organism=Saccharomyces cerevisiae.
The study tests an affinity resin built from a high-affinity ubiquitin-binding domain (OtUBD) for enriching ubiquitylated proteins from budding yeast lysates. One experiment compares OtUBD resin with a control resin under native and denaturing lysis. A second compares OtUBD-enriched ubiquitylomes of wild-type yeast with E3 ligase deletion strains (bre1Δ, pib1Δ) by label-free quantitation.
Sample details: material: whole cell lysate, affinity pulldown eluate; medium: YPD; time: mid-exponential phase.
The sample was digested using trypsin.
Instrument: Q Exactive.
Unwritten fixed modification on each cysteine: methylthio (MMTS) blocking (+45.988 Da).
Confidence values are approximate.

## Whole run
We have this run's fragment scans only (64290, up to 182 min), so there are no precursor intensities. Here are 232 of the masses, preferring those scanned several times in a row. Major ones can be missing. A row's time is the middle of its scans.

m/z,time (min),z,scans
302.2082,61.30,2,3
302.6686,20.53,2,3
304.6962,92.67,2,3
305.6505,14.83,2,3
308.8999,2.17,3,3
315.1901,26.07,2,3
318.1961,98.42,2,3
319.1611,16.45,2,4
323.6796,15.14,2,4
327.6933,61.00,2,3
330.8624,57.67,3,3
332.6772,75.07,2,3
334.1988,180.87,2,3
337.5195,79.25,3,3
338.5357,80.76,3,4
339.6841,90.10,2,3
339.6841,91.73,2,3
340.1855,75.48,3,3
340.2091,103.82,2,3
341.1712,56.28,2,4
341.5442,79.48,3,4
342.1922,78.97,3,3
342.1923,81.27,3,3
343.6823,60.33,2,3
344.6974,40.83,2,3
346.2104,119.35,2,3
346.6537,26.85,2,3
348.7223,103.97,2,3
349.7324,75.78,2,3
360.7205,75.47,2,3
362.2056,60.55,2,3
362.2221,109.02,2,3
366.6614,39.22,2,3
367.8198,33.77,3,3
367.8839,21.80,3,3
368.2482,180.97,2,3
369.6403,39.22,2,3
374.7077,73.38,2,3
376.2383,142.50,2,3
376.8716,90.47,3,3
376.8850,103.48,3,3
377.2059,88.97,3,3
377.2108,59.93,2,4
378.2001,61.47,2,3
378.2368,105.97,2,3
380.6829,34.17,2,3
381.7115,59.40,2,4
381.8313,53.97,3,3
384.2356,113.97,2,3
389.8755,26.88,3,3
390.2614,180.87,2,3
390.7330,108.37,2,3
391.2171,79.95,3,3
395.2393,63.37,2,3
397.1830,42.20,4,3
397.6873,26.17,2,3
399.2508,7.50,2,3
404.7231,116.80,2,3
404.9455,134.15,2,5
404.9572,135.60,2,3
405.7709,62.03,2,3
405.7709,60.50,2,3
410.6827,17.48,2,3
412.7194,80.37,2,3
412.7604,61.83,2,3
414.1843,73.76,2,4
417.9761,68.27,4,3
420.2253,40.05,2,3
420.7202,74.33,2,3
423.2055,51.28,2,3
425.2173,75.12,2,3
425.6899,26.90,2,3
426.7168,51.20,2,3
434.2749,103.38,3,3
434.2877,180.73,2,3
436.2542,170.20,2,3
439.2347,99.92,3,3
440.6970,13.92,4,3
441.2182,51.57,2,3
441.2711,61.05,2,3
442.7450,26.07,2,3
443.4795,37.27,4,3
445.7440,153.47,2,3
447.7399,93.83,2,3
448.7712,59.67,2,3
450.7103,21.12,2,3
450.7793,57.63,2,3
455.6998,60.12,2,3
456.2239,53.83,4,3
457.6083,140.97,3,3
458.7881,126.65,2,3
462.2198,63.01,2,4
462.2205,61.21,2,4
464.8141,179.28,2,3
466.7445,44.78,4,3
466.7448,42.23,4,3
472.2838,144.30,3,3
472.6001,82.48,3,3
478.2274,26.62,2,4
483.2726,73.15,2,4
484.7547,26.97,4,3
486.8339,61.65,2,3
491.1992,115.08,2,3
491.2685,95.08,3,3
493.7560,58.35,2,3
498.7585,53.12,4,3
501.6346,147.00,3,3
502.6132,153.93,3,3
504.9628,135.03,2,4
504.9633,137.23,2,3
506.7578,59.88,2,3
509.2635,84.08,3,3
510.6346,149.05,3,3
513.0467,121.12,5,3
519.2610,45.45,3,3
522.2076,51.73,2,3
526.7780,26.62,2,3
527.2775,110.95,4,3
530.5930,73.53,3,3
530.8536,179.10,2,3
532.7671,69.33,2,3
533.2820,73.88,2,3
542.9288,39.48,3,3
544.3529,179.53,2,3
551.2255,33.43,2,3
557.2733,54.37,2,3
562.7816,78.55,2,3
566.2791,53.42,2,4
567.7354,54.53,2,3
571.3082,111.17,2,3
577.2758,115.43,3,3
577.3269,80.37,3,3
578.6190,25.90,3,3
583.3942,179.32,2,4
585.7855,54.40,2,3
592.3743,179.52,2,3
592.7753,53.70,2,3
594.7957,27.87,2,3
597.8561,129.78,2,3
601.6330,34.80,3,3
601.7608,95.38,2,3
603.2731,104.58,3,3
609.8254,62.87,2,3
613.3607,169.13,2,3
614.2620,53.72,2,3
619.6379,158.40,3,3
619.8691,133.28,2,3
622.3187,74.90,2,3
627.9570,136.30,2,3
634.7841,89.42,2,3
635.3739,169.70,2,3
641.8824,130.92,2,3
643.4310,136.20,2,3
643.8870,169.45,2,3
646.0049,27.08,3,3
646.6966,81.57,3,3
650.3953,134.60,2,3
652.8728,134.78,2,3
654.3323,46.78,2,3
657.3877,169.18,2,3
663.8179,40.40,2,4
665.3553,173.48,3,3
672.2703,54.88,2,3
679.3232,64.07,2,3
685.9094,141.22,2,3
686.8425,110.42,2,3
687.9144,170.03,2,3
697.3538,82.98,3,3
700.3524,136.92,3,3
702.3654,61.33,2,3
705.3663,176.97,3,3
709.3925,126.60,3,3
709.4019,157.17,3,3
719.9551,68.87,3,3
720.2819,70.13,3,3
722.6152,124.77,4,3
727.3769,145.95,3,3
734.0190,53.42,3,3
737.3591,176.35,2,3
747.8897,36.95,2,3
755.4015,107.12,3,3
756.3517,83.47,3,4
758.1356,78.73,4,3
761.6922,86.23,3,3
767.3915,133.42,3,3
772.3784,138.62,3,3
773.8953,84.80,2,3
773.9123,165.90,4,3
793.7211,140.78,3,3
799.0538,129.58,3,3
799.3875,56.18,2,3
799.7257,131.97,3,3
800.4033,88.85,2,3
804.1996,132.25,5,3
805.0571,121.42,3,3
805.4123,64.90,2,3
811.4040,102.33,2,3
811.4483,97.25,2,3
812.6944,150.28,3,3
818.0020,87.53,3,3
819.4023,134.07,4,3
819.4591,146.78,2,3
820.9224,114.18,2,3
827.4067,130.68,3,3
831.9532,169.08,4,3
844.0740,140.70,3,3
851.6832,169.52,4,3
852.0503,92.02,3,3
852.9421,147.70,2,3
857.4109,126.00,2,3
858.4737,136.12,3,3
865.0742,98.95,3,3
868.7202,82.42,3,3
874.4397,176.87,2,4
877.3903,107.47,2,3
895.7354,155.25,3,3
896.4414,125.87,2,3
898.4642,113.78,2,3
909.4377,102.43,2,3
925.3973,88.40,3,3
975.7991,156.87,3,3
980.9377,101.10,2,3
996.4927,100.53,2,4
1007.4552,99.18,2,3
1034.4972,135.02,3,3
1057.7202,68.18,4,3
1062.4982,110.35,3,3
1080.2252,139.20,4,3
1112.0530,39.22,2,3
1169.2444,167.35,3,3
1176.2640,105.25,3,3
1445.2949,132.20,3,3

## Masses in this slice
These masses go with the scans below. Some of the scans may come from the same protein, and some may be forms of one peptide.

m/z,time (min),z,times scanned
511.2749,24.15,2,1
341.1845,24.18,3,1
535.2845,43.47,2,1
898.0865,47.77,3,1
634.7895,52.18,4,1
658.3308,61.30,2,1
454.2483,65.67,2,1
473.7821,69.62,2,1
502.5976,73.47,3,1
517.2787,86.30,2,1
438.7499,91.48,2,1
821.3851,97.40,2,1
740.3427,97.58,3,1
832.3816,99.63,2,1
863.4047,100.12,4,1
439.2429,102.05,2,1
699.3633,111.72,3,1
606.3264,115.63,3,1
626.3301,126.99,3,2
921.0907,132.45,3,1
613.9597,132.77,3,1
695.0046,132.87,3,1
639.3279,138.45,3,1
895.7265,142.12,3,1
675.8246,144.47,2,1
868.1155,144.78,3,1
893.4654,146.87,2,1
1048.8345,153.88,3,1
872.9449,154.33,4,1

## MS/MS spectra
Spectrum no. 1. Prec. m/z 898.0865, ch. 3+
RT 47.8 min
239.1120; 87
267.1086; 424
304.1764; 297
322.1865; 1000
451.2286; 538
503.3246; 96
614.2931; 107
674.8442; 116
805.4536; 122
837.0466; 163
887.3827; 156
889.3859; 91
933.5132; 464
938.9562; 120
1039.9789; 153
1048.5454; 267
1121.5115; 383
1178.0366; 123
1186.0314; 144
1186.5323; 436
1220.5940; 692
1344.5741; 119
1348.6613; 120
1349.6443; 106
Proposed sequence: ALHEYSDAVNEDKGDDQSNTSLKR
Assignment confidence: strong
Peak identities: 239.1120 (internal-HE-CO), 267.1086 (internal-HE), 304.1764 (b3-H2O), 322.1865 (b3), 451.2286 (b4), 503.3246 (y4), 614.2931 (b5), 674.8442 (y12^2+), 805.4536 (y7), 887.3827 (b8), 933.5132 (y8), 938.9562 (y17^2+), 1039.9789 (y19^2+), 1048.5454 (y9), 1121.5115 (y20^2+), 1186.0314 (y21^2+), 1186.5323 (b22-H2O^2+), 1220.5940 (y11), 1344.5741 (b12), 1348.6613 (y12)

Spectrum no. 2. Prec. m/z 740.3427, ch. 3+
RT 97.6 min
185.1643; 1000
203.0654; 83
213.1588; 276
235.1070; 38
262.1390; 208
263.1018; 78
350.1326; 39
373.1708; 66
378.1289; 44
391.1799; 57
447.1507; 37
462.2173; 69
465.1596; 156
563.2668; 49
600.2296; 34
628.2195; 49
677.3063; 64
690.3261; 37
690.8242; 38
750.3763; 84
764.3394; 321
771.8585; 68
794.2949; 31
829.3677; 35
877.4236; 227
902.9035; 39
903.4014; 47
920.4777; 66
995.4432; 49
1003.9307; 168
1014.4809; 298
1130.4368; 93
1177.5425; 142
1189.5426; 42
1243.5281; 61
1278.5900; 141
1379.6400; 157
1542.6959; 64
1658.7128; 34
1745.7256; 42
Proposed sequence: IVSDFDYTTYHISNTAEDK
Assignment confidence: very strong
Peak identities: 185.1643 (a2), 203.0654 (internal-SD), 213.1588 (b2), 235.1070 (internal-DF-CO), 262.1390 (y2), 263.1018 (internal-DF), 350.1326 (internal-SDF), 373.1708 (y3-H2O), 378.1289 (internal-DFD), 391.1799 (y3), 462.2173 (y4), 465.1596 (internal-SDFD), 563.2668 (y5), 677.3063 (b6), 690.3261 (y12^2+), 690.8242 (y12^2+ isotope), 764.3394 (y7), 771.8585 (b13^2+), 829.3677 (y14^2+), 877.4236 (y8), 902.9035 (y15^2+), 903.4014 (y15^2+ isotope), 1003.9307 (y17^2+), 1014.4809 (y9), 1177.5425 (y10), 1278.5900 (y11), 1379.6400 (y12), 1542.6959 (b13)

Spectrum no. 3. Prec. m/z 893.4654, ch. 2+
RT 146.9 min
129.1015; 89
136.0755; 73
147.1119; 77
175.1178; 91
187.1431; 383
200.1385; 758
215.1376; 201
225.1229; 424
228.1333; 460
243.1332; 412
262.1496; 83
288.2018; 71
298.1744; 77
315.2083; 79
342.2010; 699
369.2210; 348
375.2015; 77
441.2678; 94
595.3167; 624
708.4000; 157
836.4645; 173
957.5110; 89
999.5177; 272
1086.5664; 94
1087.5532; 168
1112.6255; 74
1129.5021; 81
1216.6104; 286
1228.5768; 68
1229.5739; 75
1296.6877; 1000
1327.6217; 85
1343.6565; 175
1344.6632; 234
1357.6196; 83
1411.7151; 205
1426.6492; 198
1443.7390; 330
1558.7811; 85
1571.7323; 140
Proposed sequence: NLFDPSLYQIPEPPR
Assignment confidence: very strong
Peak identities: 136.0755 (Imm-Y), 175.1178 (y1), 200.1385 (a2), 228.1333 (b2), 298.1744 (internal-PSL), 369.2210 (y3), 375.2015 (b3), 595.3167 (y5), 708.4000 (y6), 836.4645 (y7), 999.5177 (y8), 1296.6877 (y11), 1411.7151 (y12), 1558.7811 (y13)

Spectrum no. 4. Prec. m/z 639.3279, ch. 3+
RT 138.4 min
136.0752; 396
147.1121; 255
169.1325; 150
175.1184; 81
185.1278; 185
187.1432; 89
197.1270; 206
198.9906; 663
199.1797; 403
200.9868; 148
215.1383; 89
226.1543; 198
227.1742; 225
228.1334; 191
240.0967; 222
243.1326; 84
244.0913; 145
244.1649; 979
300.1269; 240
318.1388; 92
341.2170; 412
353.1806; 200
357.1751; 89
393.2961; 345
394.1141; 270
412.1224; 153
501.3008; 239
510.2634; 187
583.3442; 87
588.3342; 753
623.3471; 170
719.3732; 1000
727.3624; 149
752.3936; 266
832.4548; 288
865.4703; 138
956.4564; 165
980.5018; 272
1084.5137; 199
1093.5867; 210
Proposed sequence: LLNLEEEDQIMSGSLPK
Assignment confidence: weak
Other candidates: LLNLEEEDQIMSGSIPK (weak)
Mass alone cannot separate the I and L versions.
Peak identities (best match): 147.1121 (y1), 199.1797 (a2), 215.1383 (internal-LE-CO), 226.1543 (y2-H2O), 227.1742 (b2), 228.1334 (internal-LN), 243.1326 (internal-LE), 244.0913 (internal-DQ), 244.1649 (y2), 341.2170 (b3), 357.1751 (internal-NLE), 501.3008 (y5), 583.3442 (b5), 588.3342 (y6), 719.3732 (y7), 832.4548 (y8), 956.4564 (b8), 1084.5137 (b9)

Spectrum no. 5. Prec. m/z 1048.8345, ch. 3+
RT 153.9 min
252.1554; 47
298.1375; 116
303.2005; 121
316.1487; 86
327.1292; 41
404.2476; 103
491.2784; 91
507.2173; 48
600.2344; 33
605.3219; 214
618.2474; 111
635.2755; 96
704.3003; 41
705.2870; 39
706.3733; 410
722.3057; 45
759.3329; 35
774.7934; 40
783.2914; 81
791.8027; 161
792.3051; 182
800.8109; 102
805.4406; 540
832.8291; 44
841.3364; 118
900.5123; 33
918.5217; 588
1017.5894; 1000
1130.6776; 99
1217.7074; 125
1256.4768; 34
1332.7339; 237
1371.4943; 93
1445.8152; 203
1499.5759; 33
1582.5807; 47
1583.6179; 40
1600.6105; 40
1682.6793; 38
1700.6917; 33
Proposed sequence: FTGSNQSN[Deamidated]GSM[Oxidation]QDQTVLDSIVIVTNSTGVK
Assignment confidence: strong
Other candidates: FTGSNQSNGSM[Oxidation]Q[Deamidated]DQTVLDSIVIVTNSTGVK (very weak)
Same sequence; the site is what is uncertain.
Peak identities (best match): 298.1375 (internal-LDS-H2O), 303.2005 (y3), 316.1487 (internal-LDS), 404.2476 (y4), 491.2784 (y5), 507.2173 (b5), 605.3219 (y6), 618.2474 (b6-NH3), 635.2755 (b6), 704.3003 (b7-H2O), 705.2870 (b7-NH3), 706.3733 (y7), 722.3057 (b7), 805.4406 (y8), 900.5123 (y9-H2O), 918.5217 (y9), 1017.5894 (y10), 1130.6776 (y11), 1217.7074 (y12), 1256.4768 (b12), 1332.7339 (y13), 1371.4943 (b13), 1445.8152 (y14), 1499.5759 (b14), 1582.5807 (b15-H2O), 1600.6105 (b15)

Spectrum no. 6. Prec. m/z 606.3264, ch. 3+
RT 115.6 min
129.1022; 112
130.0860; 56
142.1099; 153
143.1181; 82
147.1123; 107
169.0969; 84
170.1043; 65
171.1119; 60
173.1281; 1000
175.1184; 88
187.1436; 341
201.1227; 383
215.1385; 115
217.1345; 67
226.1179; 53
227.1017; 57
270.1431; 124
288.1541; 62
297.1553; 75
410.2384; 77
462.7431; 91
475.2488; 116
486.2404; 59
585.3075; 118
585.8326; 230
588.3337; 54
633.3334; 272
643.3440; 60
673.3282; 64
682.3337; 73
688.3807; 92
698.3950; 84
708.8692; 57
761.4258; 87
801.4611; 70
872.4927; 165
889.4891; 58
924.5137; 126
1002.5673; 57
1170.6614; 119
Proposed sequence: SLSLMDPALQKPFNQK
Assignment confidence: very strong
Peak identities: 129.1022 (y1-H2O), 130.0860 (y1-NH3), 147.1123 (y1), 169.0969 (internal-PA), 173.1281 (a2), 201.1227 (b2), 270.1431 (b3-H2O), 288.1541 (b3), 410.2384 (internal-PALQ), 585.8326 (y10^2+), 633.3334 (y5), 643.3440 (y11^2+), 708.8692 (y12^2+), 761.4258 (y6), 889.4891 (y7), 1002.5673 (y8), 1170.6614 (y10)

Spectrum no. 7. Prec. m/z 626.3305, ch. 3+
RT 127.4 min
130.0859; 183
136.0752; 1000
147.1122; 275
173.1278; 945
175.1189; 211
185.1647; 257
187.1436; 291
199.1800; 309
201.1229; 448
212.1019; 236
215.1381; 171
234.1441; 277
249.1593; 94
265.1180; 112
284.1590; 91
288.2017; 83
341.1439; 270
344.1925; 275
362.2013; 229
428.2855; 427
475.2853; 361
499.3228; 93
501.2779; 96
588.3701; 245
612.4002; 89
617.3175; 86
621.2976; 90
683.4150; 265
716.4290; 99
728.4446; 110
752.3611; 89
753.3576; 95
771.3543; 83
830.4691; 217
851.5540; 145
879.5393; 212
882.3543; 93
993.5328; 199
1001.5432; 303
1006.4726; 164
Proposed sequence: SLTEPNELYNQIIQSK
Assignment confidence: strong
Peak identities: 130.0859 (y1-NH3), 136.0752 (Imm-Y), 147.1122 (y1), 173.1278 (a2), 187.1436 (internal-LT-CO), 201.1229 (b2), 212.1019 (internal-PN), 215.1381 (internal-LT), 234.1441 (y2), 284.1590 (b3-H2O), 341.1439 (internal-EPN), 344.1925 (y3-H2O), 362.2013 (y3), 475.2853 (y4), 588.3701 (y5), 716.4290 (y6), 771.3543 (b7), 830.4691 (y7), 993.5328 (y8)

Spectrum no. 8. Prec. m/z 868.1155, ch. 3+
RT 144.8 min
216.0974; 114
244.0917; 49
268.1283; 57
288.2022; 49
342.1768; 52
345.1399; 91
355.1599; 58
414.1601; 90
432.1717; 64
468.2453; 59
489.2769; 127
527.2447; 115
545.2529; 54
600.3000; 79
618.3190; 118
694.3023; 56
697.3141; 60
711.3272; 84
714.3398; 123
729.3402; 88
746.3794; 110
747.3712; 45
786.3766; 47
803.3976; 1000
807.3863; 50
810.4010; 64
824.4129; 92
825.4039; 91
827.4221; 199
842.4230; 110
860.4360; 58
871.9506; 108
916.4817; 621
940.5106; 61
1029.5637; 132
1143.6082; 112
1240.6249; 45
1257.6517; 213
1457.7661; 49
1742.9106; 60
Proposed sequence: TNESITTIPSTSINNLIGQESNLR
Assignment confidence: very strong
Peak identities: 216.0974 (b2), 244.0917 (internal-NE), 288.2022 (y2), 342.1768 (internal-INN), 345.1399 (b3), 414.1601 (b4-H2O), 432.1717 (b4), 489.2769 (y4), 527.2447 (b5-H2O), 545.2529 (b5), 600.3000 (internal-PSTSIN), 618.3190 (y5), 729.3402 (b7-H2O), 746.3794 (y6), 786.3766 (y7-NH3), 803.3976 (y7), 842.4230 (b8-H2O), 860.4360 (b8), 871.9506 (y16^2+), 916.4817 (y8), 1029.5637 (y9), 1143.6082 (y10), 1240.6249 (y11-NH3), 1257.6517 (y11), 1457.7661 (y13), 1742.9106 (y16)

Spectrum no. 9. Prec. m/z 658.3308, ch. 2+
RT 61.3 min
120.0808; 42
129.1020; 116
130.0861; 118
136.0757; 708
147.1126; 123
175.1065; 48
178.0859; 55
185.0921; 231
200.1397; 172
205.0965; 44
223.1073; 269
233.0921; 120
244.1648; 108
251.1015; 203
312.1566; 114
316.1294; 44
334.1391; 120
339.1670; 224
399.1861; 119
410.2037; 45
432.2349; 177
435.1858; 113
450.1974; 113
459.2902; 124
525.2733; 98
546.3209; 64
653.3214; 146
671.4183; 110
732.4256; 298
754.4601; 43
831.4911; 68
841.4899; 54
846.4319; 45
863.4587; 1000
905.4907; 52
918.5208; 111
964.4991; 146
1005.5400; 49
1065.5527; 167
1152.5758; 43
Proposed sequence: YSTTPLQNTYK
Assignment confidence: very strong
Peak identities: 129.1020 (y1-H2O), 130.0861 (y1-NH3), 136.0757 (Imm-Y), 147.1126 (y1), 223.1073 (a2), 233.0921 (b2-H2O), 251.1015 (b2), 334.1391 (b3-H2O), 432.2349 (y7^2+), 435.1858 (b4-H2O), 525.2733 (y4), 653.3214 (y5), 846.4319 (y7-NH3), 863.4587 (y7), 964.4991 (y8), 1065.5527 (y9), 1152.5758 (y10)

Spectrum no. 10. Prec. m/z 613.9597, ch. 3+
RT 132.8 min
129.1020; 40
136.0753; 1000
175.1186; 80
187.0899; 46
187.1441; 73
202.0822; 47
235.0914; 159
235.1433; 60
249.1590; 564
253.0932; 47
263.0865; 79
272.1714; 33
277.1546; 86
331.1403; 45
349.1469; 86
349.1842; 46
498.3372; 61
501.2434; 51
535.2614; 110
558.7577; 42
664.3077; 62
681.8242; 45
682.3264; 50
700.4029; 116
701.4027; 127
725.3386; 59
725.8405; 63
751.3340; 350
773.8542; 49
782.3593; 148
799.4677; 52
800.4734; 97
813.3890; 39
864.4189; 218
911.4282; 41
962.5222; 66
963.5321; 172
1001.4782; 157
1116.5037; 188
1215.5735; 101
Proposed sequence: YLNSFVDHLSEWSSR
Assignment confidence: very strong
Peak identities: 136.0753 (Imm-Y), 175.1186 (y1), 202.0822 (internal-NS), 249.1590 (a2), 253.0932 (internal-DH), 277.1546 (b2), 349.1842 (y3), 501.2434 (y8^2+), 535.2614 (y4), 558.7577 (y9^2+), 664.3077 (y5), 681.8242 (y11^2+), 682.3264 (y11^2+ isotope), 725.3386 (y12^2+), 725.8405 (y12^2+ isotope), 751.3340 (y6), 773.8542 (y13-NH3^2+), 782.3593 (y13^2+), 864.4189 (y7), 1001.4782 (y8), 1116.5037 (y9), 1215.5735 (y10)

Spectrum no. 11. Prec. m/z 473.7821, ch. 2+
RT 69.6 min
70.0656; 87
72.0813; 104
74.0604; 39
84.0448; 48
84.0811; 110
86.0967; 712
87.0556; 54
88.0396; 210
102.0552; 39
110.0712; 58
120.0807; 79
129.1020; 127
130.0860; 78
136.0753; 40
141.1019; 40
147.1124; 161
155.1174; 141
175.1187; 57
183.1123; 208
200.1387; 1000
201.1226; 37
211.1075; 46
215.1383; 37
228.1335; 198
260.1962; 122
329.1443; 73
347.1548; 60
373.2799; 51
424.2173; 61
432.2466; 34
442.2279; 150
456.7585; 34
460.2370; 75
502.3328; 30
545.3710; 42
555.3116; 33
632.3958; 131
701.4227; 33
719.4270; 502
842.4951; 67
Proposed sequence: NLSSATLIK
Assignment confidence: very strong
Peak identities: 74.0604 (Imm-T), 84.0811 (Imm-K-NH3), 86.0967 (Imm-L/I), 87.0556 (a1), 129.1020 (y1-H2O), 130.0860 (y1-NH3), 147.1124 (y1), 183.1123 (internal-LS-H2O), 200.1387 (a2), 201.1226 (internal-LS), 211.1075 (b2-NH3), 215.1383 (internal-TL), 228.1335 (b2), 260.1962 (y2), 347.1548 (internal-SSAT), 373.2799 (y3), 632.3958 (y6), 701.4227 (y7-H2O), 719.4270 (y7)

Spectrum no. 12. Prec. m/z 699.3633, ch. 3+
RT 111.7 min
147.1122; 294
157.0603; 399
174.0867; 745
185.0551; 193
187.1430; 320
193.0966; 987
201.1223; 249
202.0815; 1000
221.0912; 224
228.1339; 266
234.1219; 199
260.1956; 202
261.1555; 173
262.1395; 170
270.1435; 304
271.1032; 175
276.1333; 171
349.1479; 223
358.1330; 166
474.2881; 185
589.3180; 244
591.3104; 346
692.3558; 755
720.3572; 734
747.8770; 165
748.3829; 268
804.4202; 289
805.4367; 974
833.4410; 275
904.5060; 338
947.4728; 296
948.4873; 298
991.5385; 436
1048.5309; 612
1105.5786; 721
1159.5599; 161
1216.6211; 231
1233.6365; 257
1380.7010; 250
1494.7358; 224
Proposed sequence: NSSSLLNFQNSVLTSNKDK
Assignment confidence: strong
Peak identities: 147.1122 (y1), 174.0867 (a2), 185.0551 (b2-NH3), 201.1223 (internal-SL), 202.0815 (b2), 228.1339 (internal-LN), 262.1395 (y2), 271.1032 (b3-H2O), 276.1333 (internal-FQ), 358.1330 (b4-H2O), 591.3104 (y5), 692.3558 (y6), 747.8770 (y13^2+), 748.3829 (y13^2+ isotope), 804.4202 (y14^2+), 805.4367 (y7), 904.5060 (y8), 991.5385 (y9), 1048.5309 (precursor^2+), 1105.5786 (y10), 1216.6211 (y11-NH3), 1233.6365 (y11), 1380.7010 (y12), 1494.7358 (y13)

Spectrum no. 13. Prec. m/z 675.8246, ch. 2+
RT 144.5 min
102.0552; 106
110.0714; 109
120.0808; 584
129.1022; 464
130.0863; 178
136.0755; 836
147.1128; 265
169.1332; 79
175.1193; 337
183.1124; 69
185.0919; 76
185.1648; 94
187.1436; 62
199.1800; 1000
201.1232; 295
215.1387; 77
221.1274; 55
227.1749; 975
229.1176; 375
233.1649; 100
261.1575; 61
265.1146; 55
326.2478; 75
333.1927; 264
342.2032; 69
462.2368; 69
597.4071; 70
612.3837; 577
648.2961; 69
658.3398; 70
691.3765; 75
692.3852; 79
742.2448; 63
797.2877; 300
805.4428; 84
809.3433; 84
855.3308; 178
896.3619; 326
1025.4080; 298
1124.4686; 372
Proposed sequence: LLVEVCGEEWK
Assignment confidence: very strong
Peak identities: 102.0552 (Imm-E), 129.1022 (y1-H2O), 130.0863 (y1-NH3), 147.1128 (y1), 199.1800 (a2), 201.1232 (internal-VE-CO), 227.1749 (b2), 229.1176 (internal-VE), 326.2478 (b3), 333.1927 (y2), 342.2032 (internal-LVE), 462.2368 (y3), 648.2961 (y5), 797.2877 (y6), 896.3619 (y7), 1025.4080 (y8), 1124.4686 (y9)

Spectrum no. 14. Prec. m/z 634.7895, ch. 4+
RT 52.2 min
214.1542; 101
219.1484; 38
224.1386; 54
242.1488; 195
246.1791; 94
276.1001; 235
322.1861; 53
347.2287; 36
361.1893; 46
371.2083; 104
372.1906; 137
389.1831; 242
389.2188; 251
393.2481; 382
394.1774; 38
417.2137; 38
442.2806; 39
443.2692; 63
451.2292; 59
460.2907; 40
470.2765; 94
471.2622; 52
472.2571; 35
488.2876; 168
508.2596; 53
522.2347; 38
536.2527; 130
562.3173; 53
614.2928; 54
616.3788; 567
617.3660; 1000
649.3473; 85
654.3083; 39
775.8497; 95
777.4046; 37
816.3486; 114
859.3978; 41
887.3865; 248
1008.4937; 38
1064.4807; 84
Against scan 1, the neutral mass is about 156.11 Da lighter. Shared peaks include that scan's b3, b4, b5 and b8. Moved by the same mass: scan 1's y7 to 649.3473 (y6 here), y8 to 777.4046 (y7 here), y11 to 1064.4807 (y10 here).
Proposed sequence: ALHEYSDAVNEDKGDDQSNTSLK
Assignment confidence: very strong
Peak identities: 322.1861 (b3), 347.2287 (y3), 451.2292 (b4), 562.3173 (y5), 614.2928 (b5), 649.3473 (y6), 654.3083 (y12^2+), 775.8497 (y14^2+), 777.4046 (y7), 816.3486 (b7), 887.3865 (b8), 1064.4807 (y10)

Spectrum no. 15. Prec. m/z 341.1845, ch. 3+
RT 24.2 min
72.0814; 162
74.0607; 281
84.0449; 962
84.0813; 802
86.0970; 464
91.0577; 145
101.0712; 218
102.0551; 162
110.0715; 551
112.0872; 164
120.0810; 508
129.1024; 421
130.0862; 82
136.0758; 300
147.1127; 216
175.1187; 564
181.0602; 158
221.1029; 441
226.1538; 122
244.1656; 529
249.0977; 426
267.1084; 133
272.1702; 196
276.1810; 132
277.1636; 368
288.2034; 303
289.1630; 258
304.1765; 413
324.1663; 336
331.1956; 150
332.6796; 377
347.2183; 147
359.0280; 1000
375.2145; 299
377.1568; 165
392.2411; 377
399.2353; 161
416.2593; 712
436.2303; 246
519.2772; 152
Proposed sequence: RFAQSTSPK
Assignment confidence: very strong
Peak identities: 74.0607 (y1^2+), 84.0449 (Imm-Q-NH3), 84.0813 (Imm-K-NH3), 101.0712 (Imm-Q), 112.0872 (Imm-R-NH3), 120.0810 (Imm-F), 129.1024 (y1-H2O), 130.0862 (y1-NH3), 147.1127 (y1), 226.1538 (y2-H2O), 244.1656 (y2), 276.1810 (a2), 304.1765 (b2), 331.1956 (y3), 347.2183 (a3), 375.2145 (b3), 519.2772 (y5)

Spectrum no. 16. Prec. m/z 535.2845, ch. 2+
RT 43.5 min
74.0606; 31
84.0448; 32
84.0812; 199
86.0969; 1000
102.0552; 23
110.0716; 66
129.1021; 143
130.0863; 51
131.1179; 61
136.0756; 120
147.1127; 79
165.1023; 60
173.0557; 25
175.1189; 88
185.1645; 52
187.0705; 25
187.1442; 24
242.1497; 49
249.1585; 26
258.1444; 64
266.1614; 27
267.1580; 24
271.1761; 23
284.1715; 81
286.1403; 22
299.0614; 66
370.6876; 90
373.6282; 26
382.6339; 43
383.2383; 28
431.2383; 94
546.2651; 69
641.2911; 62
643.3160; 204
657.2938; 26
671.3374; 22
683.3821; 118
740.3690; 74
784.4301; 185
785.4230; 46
Proposed sequence: DGLTNSVVHK
Assignment confidence: very strong
Peak identities: 74.0606 (Imm-T), 84.0812 (Imm-K-NH3), 86.0969 (Imm-L/I), 110.0716 (Imm-H), 129.1021 (y1-H2O), 130.0863 (y1-NH3), 147.1127 (y1), 173.0557 (b2), 258.1444 (a3), 266.1614 (y2-H2O), 284.1715 (y2), 286.1403 (b3), 383.2383 (y3), 683.3821 (y6), 784.4301 (y7)

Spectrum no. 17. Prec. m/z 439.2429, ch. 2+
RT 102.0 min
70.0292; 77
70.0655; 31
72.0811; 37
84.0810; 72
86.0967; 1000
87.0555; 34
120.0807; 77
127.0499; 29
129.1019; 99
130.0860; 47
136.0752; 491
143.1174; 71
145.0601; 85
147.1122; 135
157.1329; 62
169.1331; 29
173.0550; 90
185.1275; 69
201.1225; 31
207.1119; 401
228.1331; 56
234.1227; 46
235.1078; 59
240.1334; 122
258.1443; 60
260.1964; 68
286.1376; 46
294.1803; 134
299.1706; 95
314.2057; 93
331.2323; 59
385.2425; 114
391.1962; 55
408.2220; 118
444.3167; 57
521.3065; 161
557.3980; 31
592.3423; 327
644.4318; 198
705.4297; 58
Proposed sequence: N[Deamidated]GLALNFK
Assignment confidence: very strong
Peak identities: 84.0810 (Imm-K-NH3), 86.0967 (Imm-L/I), 87.0555 (Imm-N), 120.0807 (Imm-F), 129.1019 (y1-H2O), 130.0860 (y1-NH3), 145.0601 (a2), 147.1122 (y1), 157.1329 (internal-LA-CO), 173.0550 (b2), 185.1275 (internal-LA), 228.1331 (internal-LN), 258.1443 (a3), 286.1376 (b3), 294.1803 (y2), 299.1706 (internal-ALN), 391.1962 (y3-NH3), 408.2220 (y3), 521.3065 (y4), 592.3423 (y5), 705.4297 (y6)

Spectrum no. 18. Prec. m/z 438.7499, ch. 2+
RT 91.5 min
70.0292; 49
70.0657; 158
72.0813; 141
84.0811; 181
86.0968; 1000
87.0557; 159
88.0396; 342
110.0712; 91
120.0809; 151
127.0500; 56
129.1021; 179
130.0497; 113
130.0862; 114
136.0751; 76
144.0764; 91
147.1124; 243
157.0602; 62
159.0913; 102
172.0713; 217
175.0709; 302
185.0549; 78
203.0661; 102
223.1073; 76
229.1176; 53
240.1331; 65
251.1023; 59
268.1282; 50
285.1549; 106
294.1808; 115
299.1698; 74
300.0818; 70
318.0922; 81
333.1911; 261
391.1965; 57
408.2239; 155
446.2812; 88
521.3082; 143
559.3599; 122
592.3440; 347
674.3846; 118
Against scan 17, this peptide measures about 0.99 Da lighter. Recurring here: scan 17's y1, y2, y3, y4 and y5. Shifted by that mass: that scan's b2 to 172.0713, b3 to 285.1549.
Proposed sequence: NGLALNFK
Assignment confidence: very strong
Peak identities: 84.0811 (Imm-K-NH3), 86.0968 (Imm-L/I), 87.0557 (a1), 120.0809 (Imm-F), 129.1021 (y1-H2O), 130.0862 (y1-NH3), 144.0764 (a2), 147.1124 (y1), 172.0713 (b2), 268.1282 (b3-NH3), 285.1549 (b3), 294.1808 (y2), 299.1698 (internal-ALN), 391.1965 (y3-NH3), 408.2239 (y3), 521.3082 (y4), 592.3440 (y5)

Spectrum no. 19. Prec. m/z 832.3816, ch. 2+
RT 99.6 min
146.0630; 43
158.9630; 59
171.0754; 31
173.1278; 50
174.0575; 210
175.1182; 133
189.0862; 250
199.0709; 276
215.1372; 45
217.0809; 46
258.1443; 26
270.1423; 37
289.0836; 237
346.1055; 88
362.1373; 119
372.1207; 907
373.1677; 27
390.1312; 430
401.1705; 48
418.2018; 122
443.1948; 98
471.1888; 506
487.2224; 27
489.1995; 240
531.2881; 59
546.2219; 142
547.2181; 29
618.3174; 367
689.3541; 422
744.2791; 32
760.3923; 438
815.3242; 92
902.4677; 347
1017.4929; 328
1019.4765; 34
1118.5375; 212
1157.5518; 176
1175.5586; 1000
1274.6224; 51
Proposed sequence: [Acetyl]-MDTVGTDAAAASINER
Assignment confidence: very strong
Peak identities: 146.0630 (a1), 174.0575 (b1), 175.1182 (y1), 189.0862 (internal-DT-CO), 199.0709 (internal-DT-H2O), 217.0809 (internal-DT), 258.1443 (internal-TVG), 289.0836 (b2), 362.1373 (a3), 372.1207 (b3-H2O), 373.1677 (internal-DTVG), 390.1312 (b3), 418.2018 (y3), 471.1888 (b4-H2O), 489.1995 (b4), 531.2881 (y4), 546.2219 (b5), 618.3174 (y5), 689.3541 (y6), 744.2791 (b7-H2O), 760.3923 (y7), 815.3242 (b8-H2O), 902.4677 (y9), 1017.4929 (y10), 1118.5375 (y11), 1157.5518 (y12-H2O), 1175.5586 (y12), 1274.6224 (y13)

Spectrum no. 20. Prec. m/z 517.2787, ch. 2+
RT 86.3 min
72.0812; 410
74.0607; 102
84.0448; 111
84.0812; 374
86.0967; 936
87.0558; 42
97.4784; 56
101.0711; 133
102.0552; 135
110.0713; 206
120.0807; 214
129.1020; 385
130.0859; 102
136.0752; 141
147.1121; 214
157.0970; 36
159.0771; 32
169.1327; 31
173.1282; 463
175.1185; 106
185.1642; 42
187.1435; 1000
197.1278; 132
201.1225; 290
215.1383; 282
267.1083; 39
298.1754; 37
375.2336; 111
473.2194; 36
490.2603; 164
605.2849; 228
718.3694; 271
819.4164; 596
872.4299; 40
Proposed sequence: TLTLDDISR
Assignment confidence: very strong
Peak identities: 74.0607 (a1), 86.0967 (Imm-L/I), 173.1282 (internal-IS-CO), 175.1185 (y1), 187.1435 (a2), 197.1278 (b2-H2O), 201.1225 (internal-IS), 215.1383 (b2), 298.1754 (b3-H2O), 375.2336 (y3), 490.2603 (y4), 605.2849 (y5), 718.3694 (y6), 819.4164 (y7)

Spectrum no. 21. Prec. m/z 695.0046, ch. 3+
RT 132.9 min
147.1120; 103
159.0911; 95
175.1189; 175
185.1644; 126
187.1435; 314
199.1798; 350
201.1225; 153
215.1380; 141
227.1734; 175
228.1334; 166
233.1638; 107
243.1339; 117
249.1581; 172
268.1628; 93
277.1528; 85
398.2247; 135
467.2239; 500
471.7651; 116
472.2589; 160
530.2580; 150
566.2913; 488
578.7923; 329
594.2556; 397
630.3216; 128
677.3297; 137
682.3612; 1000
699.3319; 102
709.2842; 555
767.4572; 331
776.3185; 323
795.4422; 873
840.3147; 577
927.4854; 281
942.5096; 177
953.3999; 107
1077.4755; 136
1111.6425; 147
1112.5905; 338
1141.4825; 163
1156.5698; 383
Proposed sequence: RQPSVNLFSTLMN[Deamidated]GNM[Oxidation]EK
Assignment confidence: strong
Peak identities: 147.1120 (y1), 187.1435 (internal-TL-CO), 215.1380 (internal-TL), 228.1334 (internal-NL), 398.2247 (b7^2+), 471.7651 (b8^2+), 530.2580 (y5-CH4SO), 594.2556 (y5), 682.3612 (b6), 709.2842 (y6), 776.3185 (y7-CH4SO), 795.4422 (b7), 840.3147 (y7), 942.5096 (b8), 953.3999 (y8), 1077.4755 (y10-CH4SO), 1112.5905 (b10-H2O), 1141.4825 (y10)

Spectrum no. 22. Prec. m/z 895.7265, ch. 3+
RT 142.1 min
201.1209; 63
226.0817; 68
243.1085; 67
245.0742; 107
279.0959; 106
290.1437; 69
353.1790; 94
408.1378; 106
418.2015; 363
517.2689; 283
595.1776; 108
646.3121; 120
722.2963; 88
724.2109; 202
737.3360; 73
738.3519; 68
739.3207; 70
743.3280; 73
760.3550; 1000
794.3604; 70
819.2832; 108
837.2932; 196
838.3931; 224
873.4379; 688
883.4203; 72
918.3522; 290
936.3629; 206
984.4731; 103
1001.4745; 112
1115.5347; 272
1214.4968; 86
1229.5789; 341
Proposed sequence: T[Phospho]PSNDELVYDELNNQINEVQDR
Assignment confidence: weak
Other candidates: TPS[Phospho]NDELVYDELNNQINEVQDR (weak)
Same sequence; the site is what is uncertain.
Peak identities (best match): 243.1085 (internal-NQ), 245.0742 (internal-DE), 279.0959 (internal-YD), 290.1437 (y2), 408.1378 (internal-YDE), 418.2015 (y3), 517.2689 (y4), 595.1776 (b5), 646.3121 (y5), 724.2109 (b6), 739.3207 (b7-H3PO4), 743.3280 (y6-NH3), 760.3550 (y6), 819.2832 (b7-H2O), 837.2932 (b7), 838.3931 (b8-H3PO4), 873.4379 (y7), 918.3522 (b8-H2O), 936.3629 (b8), 984.4731 (y8-NH3), 1115.5347 (y9), 1229.5789 (y10)

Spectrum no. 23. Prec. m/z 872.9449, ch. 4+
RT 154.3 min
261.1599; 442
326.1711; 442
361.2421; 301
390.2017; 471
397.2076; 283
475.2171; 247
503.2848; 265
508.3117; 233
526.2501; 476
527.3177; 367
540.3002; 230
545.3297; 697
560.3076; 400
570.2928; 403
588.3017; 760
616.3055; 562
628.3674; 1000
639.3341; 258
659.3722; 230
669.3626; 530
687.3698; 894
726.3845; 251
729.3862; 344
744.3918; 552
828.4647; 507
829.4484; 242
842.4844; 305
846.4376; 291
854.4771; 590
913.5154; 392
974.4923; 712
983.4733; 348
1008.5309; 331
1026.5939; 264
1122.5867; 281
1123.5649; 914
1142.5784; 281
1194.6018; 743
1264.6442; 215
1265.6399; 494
Proposed sequence: FIELSQQQPAPVEAEITGGEVAAN[Deamidated]GDNTLFTIK
Assignment confidence: strong
Peak identities: 261.1599 (b2), 326.1711 (internal-PVE), 361.2421 (y3), 390.2017 (b3), 397.2076 (internal-APVE), 503.2848 (b4), 508.3117 (y4), 526.2501 (internal-PVEAE), 639.3341 (internal-PVEAEI), 846.4376 (b7), 974.4923 (b8), 1008.5309 (y9), 1123.5649 (y10), 1142.5784 (b10), 1194.6018 (y11), 1265.6399 (y12)

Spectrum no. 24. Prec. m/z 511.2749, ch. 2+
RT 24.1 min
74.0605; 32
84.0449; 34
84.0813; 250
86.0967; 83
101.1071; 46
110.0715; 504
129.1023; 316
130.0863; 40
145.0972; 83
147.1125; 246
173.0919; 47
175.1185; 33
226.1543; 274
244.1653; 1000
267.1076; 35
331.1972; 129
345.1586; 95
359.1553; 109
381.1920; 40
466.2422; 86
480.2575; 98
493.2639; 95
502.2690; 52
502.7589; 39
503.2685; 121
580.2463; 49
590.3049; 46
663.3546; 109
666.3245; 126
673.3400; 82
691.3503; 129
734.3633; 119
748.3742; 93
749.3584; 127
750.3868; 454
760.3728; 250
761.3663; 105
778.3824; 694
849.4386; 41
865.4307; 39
The same neutral mass as scan 15, at another charge and at about the same time. Recurring here: scan 15's y1, y2 and y3.
Proposed sequence: RFAQSTSPK
Assignment confidence: very strong
Peak identities: 74.0605 (Imm-T), 84.0449 (Imm-Q-NH3), 84.0813 (Imm-K-NH3), 101.1071 (Imm-K), 129.1023 (y1-H2O), 130.0863 (y1-NH3), 147.1125 (y1), 226.1543 (y2-H2O), 244.1653 (y2), 331.1972 (y3), 502.2690 (precursor-H2O^2+), 502.7589 (precursor-NH3^2+), 503.2685 (b4), 590.3049 (b5), 663.3546 (a6), 673.3400 (b6-H2O), 691.3503 (b6), 750.3868 (a7), 760.3728 (b7-H2O), 778.3824 (b7)

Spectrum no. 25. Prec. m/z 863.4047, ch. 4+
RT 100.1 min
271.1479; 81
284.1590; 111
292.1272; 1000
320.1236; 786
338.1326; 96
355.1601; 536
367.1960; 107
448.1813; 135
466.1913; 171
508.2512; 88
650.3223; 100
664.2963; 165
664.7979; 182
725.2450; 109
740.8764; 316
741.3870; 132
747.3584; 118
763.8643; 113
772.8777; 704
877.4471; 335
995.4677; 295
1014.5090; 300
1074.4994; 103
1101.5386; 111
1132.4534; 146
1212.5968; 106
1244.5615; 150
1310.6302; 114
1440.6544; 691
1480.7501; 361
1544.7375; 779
Proposed sequence: SSYQPVSTTNFEHENAIPTASSSHNLLM[Oxidation]SQR selected as M+1
Assignment confidence: weak
Other candidates: SSYQPVSTTNFEHEN[Deamidated]AIPTASSSHNLLM[Oxidation]SQR (very weak); SSYQPVSTTN[Deamidated]FEHENAIPTASSSHNLLM[Oxidation]SQR (very weak)
Deamidation and a 13C precursor both add about 1 Da.
Peak identities (best match): 284.1590 (internal-PVS), 292.1272 (internal-YQ), 320.1236 (b3-H2O), 338.1326 (b3), 448.1813 (b4-H2O), 466.1913 (b4), 650.3223 (y5), 740.8764 (y14-CH4SO^2+), 763.8643 (y14-H2O^2+), 772.8777 (y14^2+), 877.4471 (y7), 995.4677 (y27^3+), 1014.5090 (y8), 1101.5386 (y9), 1544.7375 (y14)

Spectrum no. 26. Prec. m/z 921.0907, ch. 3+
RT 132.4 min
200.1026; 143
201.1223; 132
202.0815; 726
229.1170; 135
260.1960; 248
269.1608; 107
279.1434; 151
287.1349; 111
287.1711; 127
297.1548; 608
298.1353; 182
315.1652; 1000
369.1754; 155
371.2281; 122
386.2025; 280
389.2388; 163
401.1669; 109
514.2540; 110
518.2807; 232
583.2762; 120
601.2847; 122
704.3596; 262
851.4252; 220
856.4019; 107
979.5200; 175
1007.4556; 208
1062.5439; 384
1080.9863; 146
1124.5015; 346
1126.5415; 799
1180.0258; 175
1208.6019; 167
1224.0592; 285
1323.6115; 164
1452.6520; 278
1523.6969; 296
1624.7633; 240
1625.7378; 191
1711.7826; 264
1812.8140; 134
Proposed sequence: NSIAQSFSNTSTAEDNDKFWEELK
Assignment confidence: very strong
Peak identities: 200.1026 (internal-AQ), 201.1223 (internal-SI), 202.0815 (b2), 260.1960 (y2), 287.1349 (internal-AQS), 287.1711 (a3), 297.1548 (b3-H2O), 298.1353 (b3-NH3), 315.1652 (b3), 369.1754 (b4-NH3), 371.2281 (y3-H2O), 386.2025 (b4), 389.2388 (y3), 514.2540 (b5), 518.2807 (y4), 583.2762 (b6-H2O), 601.2847 (b6), 704.3596 (y5), 851.4252 (y6), 856.4019 (y14^2+), 979.5200 (y7), 1007.4556 (y17^2+), 1080.9863 (y18^2+), 1124.5015 (y19^2+), 1180.0258 (y20-NH3^2+), 1208.6019 (y9), 1224.0592 (y21^2+), 1323.6115 (y10), 1452.6520 (y11), 1523.6969 (y12), 1624.7633 (y13), 1711.7826 (y14), 1812.8140 (y15)

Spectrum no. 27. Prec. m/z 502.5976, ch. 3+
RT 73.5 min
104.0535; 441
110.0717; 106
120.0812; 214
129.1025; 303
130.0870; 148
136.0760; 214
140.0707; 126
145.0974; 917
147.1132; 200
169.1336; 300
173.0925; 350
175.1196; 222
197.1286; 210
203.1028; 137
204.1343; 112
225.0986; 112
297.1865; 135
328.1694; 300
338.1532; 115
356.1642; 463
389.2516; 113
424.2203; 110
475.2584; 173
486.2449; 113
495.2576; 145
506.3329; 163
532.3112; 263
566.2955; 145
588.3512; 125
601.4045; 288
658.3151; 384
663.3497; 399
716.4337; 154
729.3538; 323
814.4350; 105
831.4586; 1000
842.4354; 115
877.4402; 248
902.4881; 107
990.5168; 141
Proposed sequence: SRTPTDALMANSIK selected as M+1
Assignment confidence: strong
Peak identities: 104.0535 (Imm-M), 129.1025 (y1-H2O), 130.0870 (y1-NH3), 147.1132 (y1), 532.3112 (y5), 658.3151 (b6), 663.3497 (y6), 729.3538 (b7), 842.4354 (b8)

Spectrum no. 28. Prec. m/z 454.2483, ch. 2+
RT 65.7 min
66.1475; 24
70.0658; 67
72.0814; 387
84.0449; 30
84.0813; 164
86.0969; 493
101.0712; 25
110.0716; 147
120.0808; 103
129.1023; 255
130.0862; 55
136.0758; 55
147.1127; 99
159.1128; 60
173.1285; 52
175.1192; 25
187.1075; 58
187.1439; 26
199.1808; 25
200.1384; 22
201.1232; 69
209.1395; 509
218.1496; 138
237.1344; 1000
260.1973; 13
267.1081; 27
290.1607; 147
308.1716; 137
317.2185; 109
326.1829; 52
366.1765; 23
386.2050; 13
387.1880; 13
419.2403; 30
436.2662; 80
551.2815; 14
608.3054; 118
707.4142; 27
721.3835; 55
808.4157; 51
Proposed sequence: VSIGFQEK
Assignment confidence: very strong
Peak identities: 72.0814 (Imm-V), 84.0449 (Imm-E-H2O), 84.0813 (Imm-K-NH3), 86.0969 (Imm-L/I), 101.0712 (Imm-Q), 120.0808 (Imm-F), 129.1023 (y1-H2O), 130.0862 (y1-NH3), 147.1127 (y1), 159.1128 (a2), 187.1075 (b2), 386.2050 (y3-H2O), 387.1880 (y3-NH3), 551.2815 (y4), 608.3054 (y5), 721.3835 (y6), 808.4157 (y7)

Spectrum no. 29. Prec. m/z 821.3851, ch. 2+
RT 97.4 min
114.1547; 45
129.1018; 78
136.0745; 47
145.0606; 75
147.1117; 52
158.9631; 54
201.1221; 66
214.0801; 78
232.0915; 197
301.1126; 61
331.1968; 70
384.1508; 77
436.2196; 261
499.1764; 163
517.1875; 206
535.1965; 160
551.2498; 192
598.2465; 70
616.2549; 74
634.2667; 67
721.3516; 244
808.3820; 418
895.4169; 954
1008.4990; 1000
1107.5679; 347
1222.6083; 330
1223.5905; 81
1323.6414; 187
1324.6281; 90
Proposed sequence: SGSSTDVLSSGIDSMAK
Assignment confidence: very strong
Peak identities: 129.1018 (y1-H2O), 145.0606 (b2), 147.1117 (y1), 201.1221 (y2-NH3), 214.0801 (b3-H2O), 232.0915 (b3), 301.1126 (b4-H2O), 436.2196 (y4), 517.1875 (b6-H2O), 535.1965 (b6), 551.2498 (y5), 616.2549 (b7-H2O), 634.2667 (b7), 721.3516 (y7), 808.3820 (y8), 895.4169 (y9), 1008.4990 (y10), 1107.5679 (y11), 1222.6083 (y12), 1323.6414 (y13)

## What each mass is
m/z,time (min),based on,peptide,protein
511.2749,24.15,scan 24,RFAQSTSPK,SND1
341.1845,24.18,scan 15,RFAQSTSPK,SND1
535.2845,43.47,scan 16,DGLTNSVVHK,YKL100C
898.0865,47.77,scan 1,ALHEYSDAVNEDKGDDQSNTSLKR,SND1
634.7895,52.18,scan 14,ALHEYSDAVNEDKGDDQSNTSLK,SND1
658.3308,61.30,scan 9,YSTTPLQNTYK,RMD9
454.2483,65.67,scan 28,VSIGFQEK,TRE2
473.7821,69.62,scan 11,NLSSATLIK,SND1
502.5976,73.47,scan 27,SRTPTDALMANSIK selected as M+1,SND1
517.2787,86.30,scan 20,TLTLDDISR,LRG1
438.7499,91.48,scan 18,NGLALNFK,SND1
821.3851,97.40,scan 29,SGSSTDVLSSGIDSMAK,SND1
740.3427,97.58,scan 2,IVSDFDYTTYHISNTAEDK,ARC35
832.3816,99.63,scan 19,[Acetyl]-MDTVGTDAAAASINER,SND1
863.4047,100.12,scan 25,SSYQPVSTTNFEHENAIPTASSSHNLLM[Oxidation]SQR selected as M+1 (only a guess),"TRE2, if the peptide is right"
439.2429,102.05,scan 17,N[Deamidated]GLALNFK,SND1
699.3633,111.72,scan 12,NSSSLLNFQNSVLTSNKDK,SND1
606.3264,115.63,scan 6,SLSLMDPALQKPFNQK,SND1
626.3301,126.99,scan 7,SLTEPNELYNQIIQSK,RMD9
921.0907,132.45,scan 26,NSIAQSFSNTSTAEDNDKFWEELK,SND1
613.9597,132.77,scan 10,YLNSFVDHLSEWSSR,YKL100C
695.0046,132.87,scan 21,RQPSVNLFSTLMN[Deamidated]GNM[Oxidation]EK,SND1
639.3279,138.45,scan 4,LLNLEEEDQIMSGSLPK (I or L uncertain),SND1
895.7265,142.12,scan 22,T[Phospho]PSNDELVYDELNNQINEVQDR (site uncertain),SND1
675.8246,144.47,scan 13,LLVEVCGEEWK,NCR1
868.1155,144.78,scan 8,TNESITTIPSTSINNLIGQESNLR,SND1
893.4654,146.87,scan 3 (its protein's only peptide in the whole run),NLFDPSLYQIPEPPR,SLY41 (rests on one peptide)
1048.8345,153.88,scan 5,FTGSNQSN[Deamidated]GSM[Oxidation]QDQTVLDSIVIVTNSTGVK (site uncertain),SND1
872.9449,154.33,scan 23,FIELSQQQPAPVEAEITGGEVAAN[Deamidated]GDNTLFTIK,ARC35

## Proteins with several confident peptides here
- Scans 1, 4, 5, 6, 8, 11, 12, 14, 15, 17, 18, 19, 21, 22, 24, 26, 27 and 29: 16 peptides of SRP-independent targeting protein 1 (SND1, Q04007). These scans cover residues 1-25, 98-121, 233-262, 284-326, 347-370, 410-431, 513-529, 540-555, 600-608, 712-751 and 760-776 of its 877 residues.
- Scans 2 and 23: 2 peptides of Actin-related protein 2/3 complex subunit 2 (ARC35, P53731). These scans cover residues 33-51 and 139-171 of its 342 residues.
- Scans 7 and 9: 2 peptides of RNA-binding protein RMD9, mitochondrial (RMD9, P53140). These scans cover residues 100-110 and 268-283 of its 646 residues.
- Scans 10 and 16: 2 peptides of Probable intramembrane protease YKL100C (YKL100C, P34248). These scans cover residues 4-18 and 258-267 of its 587 residues.